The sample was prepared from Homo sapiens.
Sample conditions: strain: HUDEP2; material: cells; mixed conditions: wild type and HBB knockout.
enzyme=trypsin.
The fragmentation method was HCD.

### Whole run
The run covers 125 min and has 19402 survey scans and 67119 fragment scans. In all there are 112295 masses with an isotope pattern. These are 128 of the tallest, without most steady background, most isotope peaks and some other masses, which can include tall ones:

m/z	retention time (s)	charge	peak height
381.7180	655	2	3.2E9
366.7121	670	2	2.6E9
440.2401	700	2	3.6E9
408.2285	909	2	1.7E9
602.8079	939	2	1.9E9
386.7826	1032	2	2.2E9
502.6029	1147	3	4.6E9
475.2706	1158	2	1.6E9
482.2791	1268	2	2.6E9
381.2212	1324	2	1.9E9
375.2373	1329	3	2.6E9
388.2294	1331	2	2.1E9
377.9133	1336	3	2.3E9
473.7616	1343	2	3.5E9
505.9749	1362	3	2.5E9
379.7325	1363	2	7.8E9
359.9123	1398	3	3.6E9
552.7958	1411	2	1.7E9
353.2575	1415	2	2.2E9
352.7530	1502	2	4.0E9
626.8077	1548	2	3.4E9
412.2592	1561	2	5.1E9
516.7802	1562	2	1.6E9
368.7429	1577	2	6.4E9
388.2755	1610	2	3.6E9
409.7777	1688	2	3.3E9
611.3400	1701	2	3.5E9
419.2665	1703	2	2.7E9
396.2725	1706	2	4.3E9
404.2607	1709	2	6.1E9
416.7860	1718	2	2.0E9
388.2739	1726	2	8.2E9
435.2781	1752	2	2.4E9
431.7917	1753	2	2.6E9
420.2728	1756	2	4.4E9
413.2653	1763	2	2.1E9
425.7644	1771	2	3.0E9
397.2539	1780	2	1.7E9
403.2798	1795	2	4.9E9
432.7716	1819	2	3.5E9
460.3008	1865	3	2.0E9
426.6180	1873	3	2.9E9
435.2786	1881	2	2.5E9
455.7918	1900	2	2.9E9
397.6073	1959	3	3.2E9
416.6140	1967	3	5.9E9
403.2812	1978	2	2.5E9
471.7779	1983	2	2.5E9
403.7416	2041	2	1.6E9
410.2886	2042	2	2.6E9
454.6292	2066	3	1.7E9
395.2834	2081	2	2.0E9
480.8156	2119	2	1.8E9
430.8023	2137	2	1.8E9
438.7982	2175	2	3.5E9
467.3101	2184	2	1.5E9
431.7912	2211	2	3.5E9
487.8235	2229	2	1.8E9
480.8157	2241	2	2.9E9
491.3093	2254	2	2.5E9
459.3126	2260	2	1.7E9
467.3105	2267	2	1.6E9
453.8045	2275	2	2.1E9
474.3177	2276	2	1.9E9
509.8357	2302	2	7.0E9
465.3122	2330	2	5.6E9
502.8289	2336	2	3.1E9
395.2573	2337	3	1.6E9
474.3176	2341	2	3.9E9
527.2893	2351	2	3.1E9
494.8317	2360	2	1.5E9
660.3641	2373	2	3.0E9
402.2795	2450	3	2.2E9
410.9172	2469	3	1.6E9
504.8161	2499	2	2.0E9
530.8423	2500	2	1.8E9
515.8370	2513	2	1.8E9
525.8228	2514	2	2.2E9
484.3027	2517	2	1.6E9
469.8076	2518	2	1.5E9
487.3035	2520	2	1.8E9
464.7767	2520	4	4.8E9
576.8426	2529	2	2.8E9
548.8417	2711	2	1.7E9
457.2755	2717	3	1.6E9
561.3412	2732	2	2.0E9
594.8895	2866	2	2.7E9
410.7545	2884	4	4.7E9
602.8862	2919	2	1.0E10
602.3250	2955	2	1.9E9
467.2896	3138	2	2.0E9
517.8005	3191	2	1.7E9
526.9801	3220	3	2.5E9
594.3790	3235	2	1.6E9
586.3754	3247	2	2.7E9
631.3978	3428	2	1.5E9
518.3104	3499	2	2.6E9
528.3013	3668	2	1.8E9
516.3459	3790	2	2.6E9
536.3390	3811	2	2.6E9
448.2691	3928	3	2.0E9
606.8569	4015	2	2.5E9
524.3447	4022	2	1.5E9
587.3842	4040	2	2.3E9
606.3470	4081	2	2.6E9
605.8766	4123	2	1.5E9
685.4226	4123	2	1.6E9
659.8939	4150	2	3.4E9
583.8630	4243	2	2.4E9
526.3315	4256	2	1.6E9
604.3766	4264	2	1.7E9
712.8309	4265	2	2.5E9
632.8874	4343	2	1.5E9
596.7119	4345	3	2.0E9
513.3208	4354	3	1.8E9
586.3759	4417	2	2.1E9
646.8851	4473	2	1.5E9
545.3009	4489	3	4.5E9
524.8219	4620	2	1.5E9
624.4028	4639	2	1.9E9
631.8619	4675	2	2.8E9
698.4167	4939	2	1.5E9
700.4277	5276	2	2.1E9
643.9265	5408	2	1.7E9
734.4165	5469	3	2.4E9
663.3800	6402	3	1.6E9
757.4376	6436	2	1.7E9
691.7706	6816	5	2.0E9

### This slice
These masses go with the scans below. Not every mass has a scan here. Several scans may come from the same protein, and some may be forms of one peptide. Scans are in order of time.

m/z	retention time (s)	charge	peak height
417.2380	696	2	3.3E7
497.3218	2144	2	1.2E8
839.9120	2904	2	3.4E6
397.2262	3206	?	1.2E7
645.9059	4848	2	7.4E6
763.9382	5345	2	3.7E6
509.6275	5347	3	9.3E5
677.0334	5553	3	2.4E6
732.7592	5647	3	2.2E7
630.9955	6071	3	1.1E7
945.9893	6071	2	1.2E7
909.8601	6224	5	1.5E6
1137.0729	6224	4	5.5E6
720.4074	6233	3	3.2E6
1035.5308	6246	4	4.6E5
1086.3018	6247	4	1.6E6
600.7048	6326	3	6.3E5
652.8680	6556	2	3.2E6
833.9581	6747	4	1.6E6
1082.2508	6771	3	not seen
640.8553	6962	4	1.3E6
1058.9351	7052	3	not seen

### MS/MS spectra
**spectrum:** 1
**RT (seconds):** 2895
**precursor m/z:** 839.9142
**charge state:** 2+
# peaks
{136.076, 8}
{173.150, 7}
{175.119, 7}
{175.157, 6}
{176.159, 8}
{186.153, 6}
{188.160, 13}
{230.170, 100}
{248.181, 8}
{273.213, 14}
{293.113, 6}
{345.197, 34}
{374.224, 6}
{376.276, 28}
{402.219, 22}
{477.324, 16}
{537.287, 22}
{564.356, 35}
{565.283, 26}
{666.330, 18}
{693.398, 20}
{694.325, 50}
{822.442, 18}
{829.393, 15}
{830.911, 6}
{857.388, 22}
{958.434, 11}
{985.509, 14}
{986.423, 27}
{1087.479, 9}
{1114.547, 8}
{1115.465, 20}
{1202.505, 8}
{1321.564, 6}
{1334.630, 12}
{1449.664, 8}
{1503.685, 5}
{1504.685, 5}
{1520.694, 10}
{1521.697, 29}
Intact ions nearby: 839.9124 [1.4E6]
Best candidate: unassigned

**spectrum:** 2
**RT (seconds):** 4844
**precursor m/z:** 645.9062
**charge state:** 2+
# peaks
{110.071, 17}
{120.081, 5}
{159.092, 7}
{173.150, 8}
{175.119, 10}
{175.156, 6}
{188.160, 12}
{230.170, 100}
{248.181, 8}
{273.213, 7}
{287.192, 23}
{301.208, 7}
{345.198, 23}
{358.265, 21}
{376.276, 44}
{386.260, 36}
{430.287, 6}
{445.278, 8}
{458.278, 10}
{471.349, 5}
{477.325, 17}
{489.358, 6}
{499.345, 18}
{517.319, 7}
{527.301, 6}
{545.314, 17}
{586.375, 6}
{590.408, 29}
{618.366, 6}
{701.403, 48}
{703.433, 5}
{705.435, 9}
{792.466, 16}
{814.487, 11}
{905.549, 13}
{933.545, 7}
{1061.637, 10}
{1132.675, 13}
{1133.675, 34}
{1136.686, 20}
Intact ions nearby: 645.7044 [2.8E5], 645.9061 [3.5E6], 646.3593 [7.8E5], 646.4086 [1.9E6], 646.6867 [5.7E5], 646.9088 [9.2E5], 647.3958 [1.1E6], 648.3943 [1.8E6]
Best candidate: [TMT6plex]-GVLSDLTK[TMT6plex]
Confidence: very high
Annotated peaks:
cleaved tag 230.17
b(5) 701.40
y(1) 376.28
b(2) 386.26
y(3) 590.41
b(1) 287.19
a(2) 358.27
b(3) 499.35
y(2) 477.33
y(5) 792.47
y(6) 905.55
b(6) 814.49
y(4) 705.44
b(4) 586.38
a(3) 471.35

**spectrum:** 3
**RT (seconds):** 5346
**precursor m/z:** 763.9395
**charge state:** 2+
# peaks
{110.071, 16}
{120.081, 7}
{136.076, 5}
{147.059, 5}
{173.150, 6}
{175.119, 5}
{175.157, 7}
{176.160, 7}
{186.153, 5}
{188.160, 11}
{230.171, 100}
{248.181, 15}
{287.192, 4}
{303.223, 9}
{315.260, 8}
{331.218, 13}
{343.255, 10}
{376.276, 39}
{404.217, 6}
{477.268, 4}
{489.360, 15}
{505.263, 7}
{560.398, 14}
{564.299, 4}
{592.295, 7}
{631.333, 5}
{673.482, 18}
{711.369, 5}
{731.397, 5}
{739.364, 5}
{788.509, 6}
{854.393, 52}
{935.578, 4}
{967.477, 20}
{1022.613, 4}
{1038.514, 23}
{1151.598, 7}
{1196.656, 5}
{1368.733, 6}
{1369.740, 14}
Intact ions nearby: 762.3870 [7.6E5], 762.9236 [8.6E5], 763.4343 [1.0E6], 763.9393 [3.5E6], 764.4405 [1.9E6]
Best candidate: [+229.1629]-TC[+71.0371]SFDLAIK[+229.1629]
Confidence: high
Annotated peaks:
cleaved tag 230.17
b(5) 854.39
y(1) 376.28
b(7) 1038.51
b(6) 967.48
y(4) 673.48
y(2) 489.36
y(3) 560.40
b(1) 331.22
a(1) 303.22
b(2) 505.26
b(8) 1151.60
b(3) 592.30
imm F 120.08
y(5) 788.51
b(4) 739.36
a(4) 711.37
y(8) 1196.66
a(2) 477.27
a(3) 564.30
y(7) 1022.61
y(6) 935.58

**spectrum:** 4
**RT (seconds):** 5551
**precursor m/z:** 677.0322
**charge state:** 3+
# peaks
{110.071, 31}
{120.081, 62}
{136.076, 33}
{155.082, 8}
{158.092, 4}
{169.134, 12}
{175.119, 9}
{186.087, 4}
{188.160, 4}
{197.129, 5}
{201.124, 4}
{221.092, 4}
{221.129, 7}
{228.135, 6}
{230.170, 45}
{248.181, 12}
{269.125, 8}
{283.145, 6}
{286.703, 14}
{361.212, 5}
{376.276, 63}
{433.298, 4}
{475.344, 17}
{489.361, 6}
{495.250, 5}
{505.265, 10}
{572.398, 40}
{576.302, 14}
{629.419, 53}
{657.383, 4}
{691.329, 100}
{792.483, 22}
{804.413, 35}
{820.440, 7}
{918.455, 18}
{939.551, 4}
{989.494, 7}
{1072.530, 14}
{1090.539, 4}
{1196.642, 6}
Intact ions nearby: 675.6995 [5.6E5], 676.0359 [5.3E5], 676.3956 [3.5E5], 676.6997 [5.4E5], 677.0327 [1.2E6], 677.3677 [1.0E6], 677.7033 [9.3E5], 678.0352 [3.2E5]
Best candidate: [TMT6plex]-MGSADLNATFYGPVK[TMT6plex]
Confidence: very high
Annotated peaks:
b(5) 691.33
y(1) 376.28
imm F 120.08
y(4) 629.42
cleaved tag 230.17
y(3) 572.40
b(6) 804.41
imm Y 136.08
y(5) 792.48
b(7) 918.46
y(2) 475.34
y(3)++ 286.70
b(9)-H2O 1072.53
b(4) 576.30
int. PV-CO 169.13
b(3) 505.27
int. GP 155.08
b(8) 989.49
int. LN 228.14
b(1) 361.21
int. PV 197.13
int. NA 186.09
int. NA-CO 158.09
y(6) 939.55
b(9) 1090.54
int. YG 221.09

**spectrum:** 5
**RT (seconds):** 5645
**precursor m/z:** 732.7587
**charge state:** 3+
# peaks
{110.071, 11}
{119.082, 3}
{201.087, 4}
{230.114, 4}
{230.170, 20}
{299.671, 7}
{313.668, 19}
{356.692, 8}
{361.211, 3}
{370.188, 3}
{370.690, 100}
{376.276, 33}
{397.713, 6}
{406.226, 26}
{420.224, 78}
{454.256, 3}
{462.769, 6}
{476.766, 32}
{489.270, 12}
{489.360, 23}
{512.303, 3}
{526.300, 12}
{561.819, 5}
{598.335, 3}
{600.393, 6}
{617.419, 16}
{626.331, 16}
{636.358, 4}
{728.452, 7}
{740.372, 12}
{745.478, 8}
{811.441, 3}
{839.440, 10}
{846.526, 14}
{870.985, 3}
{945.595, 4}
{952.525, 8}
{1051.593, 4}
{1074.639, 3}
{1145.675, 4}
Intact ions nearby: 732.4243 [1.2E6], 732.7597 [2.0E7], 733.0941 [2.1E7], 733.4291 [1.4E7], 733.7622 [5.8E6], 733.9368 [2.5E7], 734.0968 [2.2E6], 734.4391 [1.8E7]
Best candidate: [TMT6plex]-MQHNVLVAEVTQQLK[TMT6plex]
Confidence: very high
Annotated peaks:
b(4)++ 370.69
b(5)++ 420.22
y(1) 376.28
b(6)++ 476.77
y(2) 489.36
cleaved tag 230.17
b(3)++ 313.67
b(3) 626.33
y(3) 617.42
y(5) 846.53
b(2) 489.27
b(4) 740.37
b(7)++ 526.30
imm H 110.07
b(5) 839.44
y(4) 745.48
b(6) 952.53
y(4)-NH3 728.45
y(3)-NH3 600.39
b(8)++ 561.82
b(7) 1051.59
y(6) 945.60
int. TQ 230.11
y(8) 1145.68
int. AE 201.09
a(5) 811.44
y(7) 1074.64
b(1) 361.21
a(3) 598.34

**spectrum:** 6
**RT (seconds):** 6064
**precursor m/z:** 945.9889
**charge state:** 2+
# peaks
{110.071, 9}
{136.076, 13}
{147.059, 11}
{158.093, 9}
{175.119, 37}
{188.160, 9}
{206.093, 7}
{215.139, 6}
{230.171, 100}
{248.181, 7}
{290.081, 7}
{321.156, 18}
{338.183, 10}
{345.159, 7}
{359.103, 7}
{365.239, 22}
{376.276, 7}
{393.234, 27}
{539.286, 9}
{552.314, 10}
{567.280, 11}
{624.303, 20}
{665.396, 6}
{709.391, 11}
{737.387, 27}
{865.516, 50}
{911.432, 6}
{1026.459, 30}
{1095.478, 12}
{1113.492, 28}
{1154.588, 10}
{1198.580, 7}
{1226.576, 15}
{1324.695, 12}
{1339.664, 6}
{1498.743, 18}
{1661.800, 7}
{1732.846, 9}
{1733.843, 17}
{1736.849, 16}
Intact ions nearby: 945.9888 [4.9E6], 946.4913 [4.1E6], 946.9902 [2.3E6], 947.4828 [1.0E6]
Best candidate: [+229.1629]-YC[+71.0371]GLC[+71.0371]DSIITIYR
Confidence: high
Annotated peaks:
cleaved tag 230.17
y(7) 865.52
y(1) 175.12
b(6) 1026.46
b(7) 1113.49
b(1) 393.23
b(4) 737.39
a(1) 365.24
b(3) 624.30
y(12) 1498.74
y(2)-NH3 321.16
b(8) 1226.58
imm Y 136.08
y(11) 1324.70
b(7)-H2O 1095.48
b(2) 567.28
a(4) 709.39
y(9) 1154.59
y(2) 338.18
y(4) 552.31
a(2) 539.29
y(1)-NH3 158.09
int. C[+71.0371]GL 345.16
a(8) 1198.58
int. C[+71.0371]D 290.08
b(9) 1339.66
int. IT 215.14
y(5) 665.40
b(5) 911.43

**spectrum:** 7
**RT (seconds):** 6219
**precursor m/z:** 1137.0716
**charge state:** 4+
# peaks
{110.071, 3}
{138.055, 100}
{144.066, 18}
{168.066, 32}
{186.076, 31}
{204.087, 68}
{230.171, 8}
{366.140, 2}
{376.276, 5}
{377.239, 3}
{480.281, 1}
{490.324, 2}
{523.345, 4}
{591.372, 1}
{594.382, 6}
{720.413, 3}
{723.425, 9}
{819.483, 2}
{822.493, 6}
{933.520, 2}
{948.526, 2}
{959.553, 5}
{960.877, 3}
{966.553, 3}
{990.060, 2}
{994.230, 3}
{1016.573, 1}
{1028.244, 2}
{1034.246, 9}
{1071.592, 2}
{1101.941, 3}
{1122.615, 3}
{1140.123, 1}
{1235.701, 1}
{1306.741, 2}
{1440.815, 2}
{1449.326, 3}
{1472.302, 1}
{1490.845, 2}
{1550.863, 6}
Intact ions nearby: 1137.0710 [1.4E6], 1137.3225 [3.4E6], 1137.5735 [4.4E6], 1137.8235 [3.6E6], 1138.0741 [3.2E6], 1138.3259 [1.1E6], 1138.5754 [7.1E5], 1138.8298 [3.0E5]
Best candidate: [TMT6plex]-FLTEVEK[TMT6plex]NATALYHVEAFK[TMT6plex], glycosylated (about 1648 Da of glycan, composition uncertain)
Confidence: high
Annotated peaks:
HexNAc fragment oxonium 138.06
HexNAc oxonium 204.09
HexNAc-2H2O oxonium 168.07
HexNAc-H2O oxonium 186.08
HexNAc fragment oxonium 144.07
y(4) 723.43
Y1+++ 1034.25
cleaved tag 230.17
y(5) 822.49
Y1++ 1550.86
y(3) 594.38
y(6) 959.55
y(1) 376.28
y(2) 523.35
y(7) 1122.62
Y2+++ 1101.94
Y0++ 1449.33
b(4) 720.41
b(1) 377.24
y(13)-H2O++ 966.55
imm H 110.07
HexHexNAc oxonium 366.14
b(2) 490.32
b(6) 948.53
y(9) 1306.74
b(5) 819.48
y(6)++ 480.28
y(8) 1235.70
b(3) 591.37

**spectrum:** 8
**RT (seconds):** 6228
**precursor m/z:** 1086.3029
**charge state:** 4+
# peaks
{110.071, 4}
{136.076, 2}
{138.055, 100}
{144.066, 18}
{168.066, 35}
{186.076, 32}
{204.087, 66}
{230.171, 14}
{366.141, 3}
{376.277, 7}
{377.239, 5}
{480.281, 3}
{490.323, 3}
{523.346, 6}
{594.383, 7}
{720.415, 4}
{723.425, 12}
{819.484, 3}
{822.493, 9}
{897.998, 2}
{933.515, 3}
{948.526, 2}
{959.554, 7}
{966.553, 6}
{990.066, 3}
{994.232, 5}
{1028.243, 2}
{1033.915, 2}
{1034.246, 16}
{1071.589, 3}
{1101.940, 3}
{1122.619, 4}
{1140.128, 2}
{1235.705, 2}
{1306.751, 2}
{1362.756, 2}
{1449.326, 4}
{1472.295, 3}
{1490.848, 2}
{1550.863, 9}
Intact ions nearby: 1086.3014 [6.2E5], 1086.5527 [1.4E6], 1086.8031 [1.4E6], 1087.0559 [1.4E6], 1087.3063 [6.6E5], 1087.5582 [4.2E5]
Best candidate: [TMT6plex]-FLTEVEK[TMT6plex]NATALYHVEAFK[TMT6plex] plus an N-glycan near 1445 Da; its composition is open
Confidence: high
Annotated peaks:
HexNAc fragment oxonium 138.06
HexNAc oxonium 204.09
HexNAc-2H2O oxonium 168.07
HexNAc-H2O oxonium 186.08
HexNAc fragment oxonium 144.07
Y1+++ 1034.25
cleaved tag 230.17
y(4) 723.43
y(5) 822.49
Y1++ 1550.86
y(3) 594.38
y(1) 376.28
y(6) 959.55
y(2) 523.35
y(13)-H2O++ 966.55
b(1) 377.24
b(4) 720.42
Y0++ 1449.33
imm H 110.07
y(7) 1122.62
HexHexNAc oxonium 366.14
b(2) 490.32
b(5) 819.48
Y2+++ 1101.94
y(6)++ 480.28
b(6) 948.53
y(9) 1306.75
imm Y 136.08
y(8) 1235.71

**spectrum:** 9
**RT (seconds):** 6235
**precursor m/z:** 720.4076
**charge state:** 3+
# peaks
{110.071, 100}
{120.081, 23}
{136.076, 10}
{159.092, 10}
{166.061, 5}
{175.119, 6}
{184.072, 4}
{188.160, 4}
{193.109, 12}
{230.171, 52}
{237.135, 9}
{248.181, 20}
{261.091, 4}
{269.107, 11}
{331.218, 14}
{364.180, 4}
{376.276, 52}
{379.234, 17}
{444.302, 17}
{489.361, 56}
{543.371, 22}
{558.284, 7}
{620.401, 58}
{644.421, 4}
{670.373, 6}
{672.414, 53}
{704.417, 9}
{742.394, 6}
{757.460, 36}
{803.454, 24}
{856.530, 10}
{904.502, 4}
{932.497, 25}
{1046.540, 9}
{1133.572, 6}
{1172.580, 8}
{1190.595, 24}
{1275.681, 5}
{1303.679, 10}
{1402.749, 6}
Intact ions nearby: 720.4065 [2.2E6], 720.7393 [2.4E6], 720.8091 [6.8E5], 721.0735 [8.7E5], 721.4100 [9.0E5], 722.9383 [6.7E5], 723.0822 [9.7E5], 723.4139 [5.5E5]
Best candidate: [TMT6plex]-TIVEMENSGLVHMLK[TMT6plex]
Confidence: very high
Annotated peaks:
imm H 110.07
y(3) 620.40
y(2) 489.36
b(4) 672.41
cleaved tag 230.17
y(1) 376.28
y(4) 757.46
b(6) 932.50
b(5) 803.45
b(9) 1190.60
b(3) 543.37
b(2) 444.30
y(4)++ 379.23
b(1) 331.22
int. HM 269.11
b(10) 1303.68
y(5) 856.53
int. VH 237.14
b(7) 1046.54
b(9)-H2O 1172.58
b(8) 1133.57
b(11) 1402.75
y(10)-NH3++ 670.37
a(10) 1275.68
a(6) 904.50
int. EM 261.09
a(4) 644.42

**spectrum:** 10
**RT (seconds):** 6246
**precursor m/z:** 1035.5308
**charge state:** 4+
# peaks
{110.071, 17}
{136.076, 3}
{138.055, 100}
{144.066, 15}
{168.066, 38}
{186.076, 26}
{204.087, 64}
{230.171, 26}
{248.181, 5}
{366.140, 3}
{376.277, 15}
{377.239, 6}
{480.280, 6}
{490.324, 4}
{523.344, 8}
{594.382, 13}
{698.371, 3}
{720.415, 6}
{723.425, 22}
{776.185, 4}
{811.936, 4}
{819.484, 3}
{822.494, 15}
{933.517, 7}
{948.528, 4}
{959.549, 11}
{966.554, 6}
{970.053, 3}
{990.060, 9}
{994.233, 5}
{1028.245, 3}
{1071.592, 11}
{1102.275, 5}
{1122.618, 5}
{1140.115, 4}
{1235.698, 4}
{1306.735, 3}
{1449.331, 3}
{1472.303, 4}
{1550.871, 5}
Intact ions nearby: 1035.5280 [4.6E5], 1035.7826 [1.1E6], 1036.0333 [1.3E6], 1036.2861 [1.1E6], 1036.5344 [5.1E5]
Best candidate: [TMT6plex]-FLTEVEK[TMT6plex]NATALYHVEAFK[TMT6plex] plus an N-glycan near 1241 Da; its composition is open
Confidence: high
Annotated peaks:
HexNAc fragment oxonium 138.06
HexNAc oxonium 204.09
HexNAc-2H2O oxonium 168.07
cleaved tag 230.17
HexNAc-H2O oxonium 186.08
y(4) 723.43
imm H 110.07
y(1) 376.28
HexNAc fragment oxonium 144.07
y(5) 822.49
y(3) 594.38
y(6) 959.55
y(2) 523.34
y(13)-H2O++ 966.55
b(1) 377.24
y(6)++ 480.28
b(4) 720.42
Y1++ 1550.87
y(7) 1122.62
b(2) 490.32
y(8) 1235.70
b(6) 948.53
HexHexNAc oxonium 366.14
Y0++ 1449.33
imm Y 136.08
y(9) 1306.74
b(5) 819.48
b(13)++ 970.05

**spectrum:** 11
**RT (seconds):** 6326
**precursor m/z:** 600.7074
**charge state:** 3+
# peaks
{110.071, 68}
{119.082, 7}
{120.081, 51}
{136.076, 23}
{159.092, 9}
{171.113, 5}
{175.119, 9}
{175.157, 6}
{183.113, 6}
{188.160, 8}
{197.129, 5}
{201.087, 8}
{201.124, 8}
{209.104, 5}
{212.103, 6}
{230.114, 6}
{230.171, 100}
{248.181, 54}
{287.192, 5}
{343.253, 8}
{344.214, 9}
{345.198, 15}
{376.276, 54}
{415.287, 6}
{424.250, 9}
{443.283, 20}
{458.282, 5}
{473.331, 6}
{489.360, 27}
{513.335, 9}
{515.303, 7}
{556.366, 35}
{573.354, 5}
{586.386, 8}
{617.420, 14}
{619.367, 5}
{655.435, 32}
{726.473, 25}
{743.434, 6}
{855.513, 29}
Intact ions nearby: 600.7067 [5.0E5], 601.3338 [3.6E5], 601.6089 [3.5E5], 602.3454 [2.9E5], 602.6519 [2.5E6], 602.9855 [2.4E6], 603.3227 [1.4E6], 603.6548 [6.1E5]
Against scan 5, the neutral mass is about 396.15 Da lighter. Shared peaks include that scan's y(1), y(2) and y(3). Moved by the same mass: scan 5's b(4) to 344.21 (b(1) here), b(5) to 443.28 (b(2) here), b(6) to 556.37 (b(3) here), b(7) to 655.44 (b(4) here).
Best candidate: [TMT6plex]-NVLVAEVTQQLK[TMT6plex]
Confidence: very high
Annotated peaks:
cleaved tag 230.17
y(1) 376.28
b(3) 556.37
b(4) 655.44
b(6) 855.51
y(2) 489.36
b(5) 726.47
b(2) 443.28
y(3) 617.42
b(1) 344.21
a(2) 415.29

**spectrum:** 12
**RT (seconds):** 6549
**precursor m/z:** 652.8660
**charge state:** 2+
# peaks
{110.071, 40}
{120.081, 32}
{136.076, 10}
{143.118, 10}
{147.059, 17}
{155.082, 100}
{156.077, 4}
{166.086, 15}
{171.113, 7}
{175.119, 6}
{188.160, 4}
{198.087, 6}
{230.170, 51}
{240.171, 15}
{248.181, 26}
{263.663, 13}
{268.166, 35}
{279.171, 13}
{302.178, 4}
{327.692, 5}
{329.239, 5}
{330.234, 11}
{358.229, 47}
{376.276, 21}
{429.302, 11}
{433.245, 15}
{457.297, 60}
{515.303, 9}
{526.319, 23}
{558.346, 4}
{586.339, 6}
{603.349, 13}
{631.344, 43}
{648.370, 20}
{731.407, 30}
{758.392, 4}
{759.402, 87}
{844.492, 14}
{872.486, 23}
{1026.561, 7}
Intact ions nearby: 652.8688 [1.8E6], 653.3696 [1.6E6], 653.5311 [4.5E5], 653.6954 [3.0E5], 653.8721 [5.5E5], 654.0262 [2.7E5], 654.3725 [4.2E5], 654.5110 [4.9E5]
Best candidate: [+229.1629]-QVC[+71.0371]QLPGLF
Confidence: high
Annotated peaks:
int. PG 155.08
b(4) 759.40
b(2) 457.30
cleaved tag 230.17
b(1) 358.23
b(3) 631.34
int. LPG 268.17
imm F 120.08
a(4) 731.41
b(5) 872.49
y(1) 166.09
y(4) 433.25
a(5) 844.49
a(3) 603.35
y(2) 279.17
a(2) 429.30
a(1) 330.23
int. GL-CO 143.12
int. GL 171.11
b(7) 1026.56

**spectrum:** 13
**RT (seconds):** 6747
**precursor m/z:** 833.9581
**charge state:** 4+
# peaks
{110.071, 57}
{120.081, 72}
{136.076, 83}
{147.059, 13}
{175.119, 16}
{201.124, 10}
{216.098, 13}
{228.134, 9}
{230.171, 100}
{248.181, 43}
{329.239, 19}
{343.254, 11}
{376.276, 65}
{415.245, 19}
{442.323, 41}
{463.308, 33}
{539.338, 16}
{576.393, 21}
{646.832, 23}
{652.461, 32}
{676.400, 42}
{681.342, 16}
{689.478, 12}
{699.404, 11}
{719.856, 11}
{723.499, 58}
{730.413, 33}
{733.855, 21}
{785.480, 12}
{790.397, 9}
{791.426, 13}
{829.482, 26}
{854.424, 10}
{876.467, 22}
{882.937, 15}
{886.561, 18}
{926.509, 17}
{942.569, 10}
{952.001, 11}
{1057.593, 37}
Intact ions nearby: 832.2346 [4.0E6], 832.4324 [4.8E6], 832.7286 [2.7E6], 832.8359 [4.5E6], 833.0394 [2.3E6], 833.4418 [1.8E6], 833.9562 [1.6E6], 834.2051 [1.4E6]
Best candidate: [TMT6plex]-VLPLAYSQETVSFYEDLK[TMT6plex]N[Deamidated]HYK[TMT6plex]
Confidence: high
Annotated peaks:
cleaved tag 230.17
imm Y 136.08
imm F 120.08
y(1) 376.28
b(5) 723.50
imm H 110.07
y(3) 676.40
b(2) 442.32
b(4) 652.46
b(1) 329.24
b(6) 886.56
y(2) 539.34
int. SQ 216.10
y(4) 791.43
y(11)++ 952.00
int. TV 201.12

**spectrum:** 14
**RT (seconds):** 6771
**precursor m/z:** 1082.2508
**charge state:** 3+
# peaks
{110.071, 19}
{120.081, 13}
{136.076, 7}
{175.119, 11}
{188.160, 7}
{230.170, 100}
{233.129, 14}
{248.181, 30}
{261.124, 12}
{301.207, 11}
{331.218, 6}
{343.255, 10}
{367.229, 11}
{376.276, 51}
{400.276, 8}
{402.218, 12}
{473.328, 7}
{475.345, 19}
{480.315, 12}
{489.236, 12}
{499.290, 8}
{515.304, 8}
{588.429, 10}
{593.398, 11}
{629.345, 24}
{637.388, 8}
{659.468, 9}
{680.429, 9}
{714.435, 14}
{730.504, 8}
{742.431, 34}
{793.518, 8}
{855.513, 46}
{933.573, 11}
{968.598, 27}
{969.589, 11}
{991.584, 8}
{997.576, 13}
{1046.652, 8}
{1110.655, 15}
Best candidate: [+229.1629]-HLLSLM[+15.9949]GIPYLDAPSEAEASC[+71.0371]AALVK[+229.1629]
Confidence: high
Annotated peaks:
cleaved tag 230.17
y(1) 376.28
b(11)++ 742.43
imm H 110.07
y(2) 475.35
b(8) 1110.66
b(7) 997.58
int. PYLD 489.24
b(2) 480.32
b(3) 593.40
b(7)-CH4SO 933.57
b(1) 367.23
y(3) 588.43
b(4) 680.43
y(4) 659.47
y(7) 991.58
b(8)-CH4SO 1046.65
y(5) 730.50
b(5) 793.52
b(7)++ 499.29
imm Y 136.08

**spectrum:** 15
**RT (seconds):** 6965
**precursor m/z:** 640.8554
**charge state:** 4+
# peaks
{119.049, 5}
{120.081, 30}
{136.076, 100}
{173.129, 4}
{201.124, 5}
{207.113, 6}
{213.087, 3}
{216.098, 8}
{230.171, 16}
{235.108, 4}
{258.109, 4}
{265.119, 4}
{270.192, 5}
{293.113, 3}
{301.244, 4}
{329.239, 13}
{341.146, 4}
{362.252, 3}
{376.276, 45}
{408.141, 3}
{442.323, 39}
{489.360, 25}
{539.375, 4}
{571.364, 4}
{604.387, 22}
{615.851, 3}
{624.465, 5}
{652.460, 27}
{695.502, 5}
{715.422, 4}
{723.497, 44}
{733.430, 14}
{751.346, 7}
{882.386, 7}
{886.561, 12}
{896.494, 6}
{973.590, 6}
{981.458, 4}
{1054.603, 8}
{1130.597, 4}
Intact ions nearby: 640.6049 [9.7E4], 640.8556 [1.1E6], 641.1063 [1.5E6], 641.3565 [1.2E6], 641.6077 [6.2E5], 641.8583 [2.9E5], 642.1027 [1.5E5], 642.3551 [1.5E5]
Against scan 13, the neutral mass is about 772.41 Da lighter. Shared peaks include that scan's b(1), b(2), b(4), b(5), b(6) and y(1).
Best candidate: [TMT6plex]-VLPLAYSQETVSFYEDLK[TMT6plex]
Confidence: very high
Annotated peaks:
imm Y 136.08
y(1) 376.28
b(5) 723.50
b(2) 442.32
imm F 120.08
b(4) 652.46
y(2) 489.36
y(3) 604.39
cleaved tag 230.17
y(4) 733.43
b(1) 329.24
b(6) 886.56
int. SQ 216.10
y(5) 896.49
int. AY-CO 207.11
b(7) 973.59
a(4) 624.47
int. TV 201.12
a(5) 695.50
y(4)-H2O 715.42
y(7) 1130.60
a(1) 301.24
int. QE 258.11
int. YE-CO 265.12
b(3) 539.38
int. AY 235.11
int. TV-CO 173.13
int. YE 293.11
int. YED 408.14

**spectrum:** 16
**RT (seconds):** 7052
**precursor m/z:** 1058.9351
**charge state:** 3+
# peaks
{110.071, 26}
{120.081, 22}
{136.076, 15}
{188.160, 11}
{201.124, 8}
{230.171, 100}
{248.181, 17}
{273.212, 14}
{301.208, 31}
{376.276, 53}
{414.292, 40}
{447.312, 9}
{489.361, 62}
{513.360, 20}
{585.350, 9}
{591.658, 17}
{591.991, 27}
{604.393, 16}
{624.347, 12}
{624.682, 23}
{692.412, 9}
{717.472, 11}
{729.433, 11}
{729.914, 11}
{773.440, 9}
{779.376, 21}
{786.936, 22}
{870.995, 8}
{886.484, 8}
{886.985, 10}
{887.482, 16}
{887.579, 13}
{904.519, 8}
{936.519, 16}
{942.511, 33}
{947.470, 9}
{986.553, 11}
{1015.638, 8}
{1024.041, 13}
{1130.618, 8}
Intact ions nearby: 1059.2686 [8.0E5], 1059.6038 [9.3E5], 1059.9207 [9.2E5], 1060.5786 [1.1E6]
Best candidate: [TMT6plex]-ALVSEEGEGK[TMT6plex]NPVDYIQGLLDLK[TMT6plex]
Confidence: very high
Annotated peaks:
cleaved tag 230.17
y(2) 489.36
y(1) 376.28
b(2) 414.29
b(14)++ 942.51
b(1) 301.21
b(11)++ 786.94
b(3) 513.36
y(3) 604.39
imm Y 136.08
a(1) 273.21
y(6) 887.58
b(15)++ 1024.04
y(4) 717.47
b(10)++ 729.91
b(5) 729.43
y(7) 1015.64

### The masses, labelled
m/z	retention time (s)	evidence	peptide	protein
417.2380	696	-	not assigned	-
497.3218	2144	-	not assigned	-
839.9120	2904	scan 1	not assigned	-
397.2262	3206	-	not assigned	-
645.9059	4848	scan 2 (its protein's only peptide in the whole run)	[TMT6plex]-GVLSDLTK[TMT6plex]	TSPAN14 (rests on one peptide)
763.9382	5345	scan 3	[+229.1629]-TC[+71.0371]SFDLAIK[+229.1629]	MINPP1
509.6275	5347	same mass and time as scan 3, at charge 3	[+229.1629]-TC[+71.0371]SFDLAIK[+229.1629]	MINPP1
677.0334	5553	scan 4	[TMT6plex]-MGSADLNATFYGPVK[TMT6plex]	CUL3
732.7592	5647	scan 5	[TMT6plex]-MQHNVLVAEVTQQLK[TMT6plex]	CUL3
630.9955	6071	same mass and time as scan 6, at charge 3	[+229.1629]-YC[+71.0371]GLC[+71.0371]DSIITIYR	MTCH2
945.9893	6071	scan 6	[+229.1629]-YC[+71.0371]GLC[+71.0371]DSIITIYR	MTCH2
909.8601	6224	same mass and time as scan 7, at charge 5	[TMT6plex]-FLTEVEK[TMT6plex]NATALYHVEAFK[TMT6plex], glycosylated (about 1648 Da of glycan, composition uncertain)	MINPP1
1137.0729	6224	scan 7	[TMT6plex]-FLTEVEK[TMT6plex]NATALYHVEAFK[TMT6plex] with an N-glycan of about 1648 Da, composition not settled	MINPP1
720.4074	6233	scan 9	[TMT6plex]-TIVEMENSGLVHMLK[TMT6plex]	CUL3
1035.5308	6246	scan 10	[TMT6plex]-FLTEVEK[TMT6plex]NATALYHVEAFK[TMT6plex] plus an N-glycan near 1241 Da; its composition is open	MINPP1
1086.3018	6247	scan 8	[TMT6plex]-FLTEVEK[TMT6plex]NATALYHVEAFK[TMT6plex], glycosylated (about 1445 Da of glycan, composition uncertain)	MINPP1
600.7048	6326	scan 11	[TMT6plex]-NVLVAEVTQQLK[TMT6plex]	CUL3
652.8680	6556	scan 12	[+229.1629]-QVC[+71.0371]QLPGLF	MTCH2
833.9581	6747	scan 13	[TMT6plex]-VLPLAYSQETVSFYEDLK[TMT6plex]N[Deamidated]HYK[TMT6plex]	MINPP1
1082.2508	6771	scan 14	[+229.1629]-HLLSLM[+15.9949]GIPYLDAPSEAEASC[+71.0371]AALVK[+229.1629]	FEN1
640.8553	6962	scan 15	[TMT6plex]-VLPLAYSQETVSFYEDLK[TMT6plex]	MINPP1
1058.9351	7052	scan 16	[TMT6plex]-ALVSEEGEGK[TMT6plex]NPVDYIQGLLDLK[TMT6plex]	CUL3

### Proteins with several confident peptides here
- Scans 3, 7, 8, 10, 13 and 15: 4 peptides of Multiple inositol polyphosphate phosphatase 1 (MINPP1, Q9UNW1). These scans cover residues 235-253, 287-295 and 442-463 of its 487 residues.
- Scans 4, 5, 9, 11 and 16: 5 peptides of Cullin-3 (CUL3, Q13618). These scans cover residues 275-289, 327-349, 554-568 and 717-731 of its 768 residues.
- Scans 6 and 12: 2 peptides of Mitochondrial carrier homolog 2 (MTCH2, Q9Y6C9). These scans cover residues 47-55 and 159-171 of its 303 residues.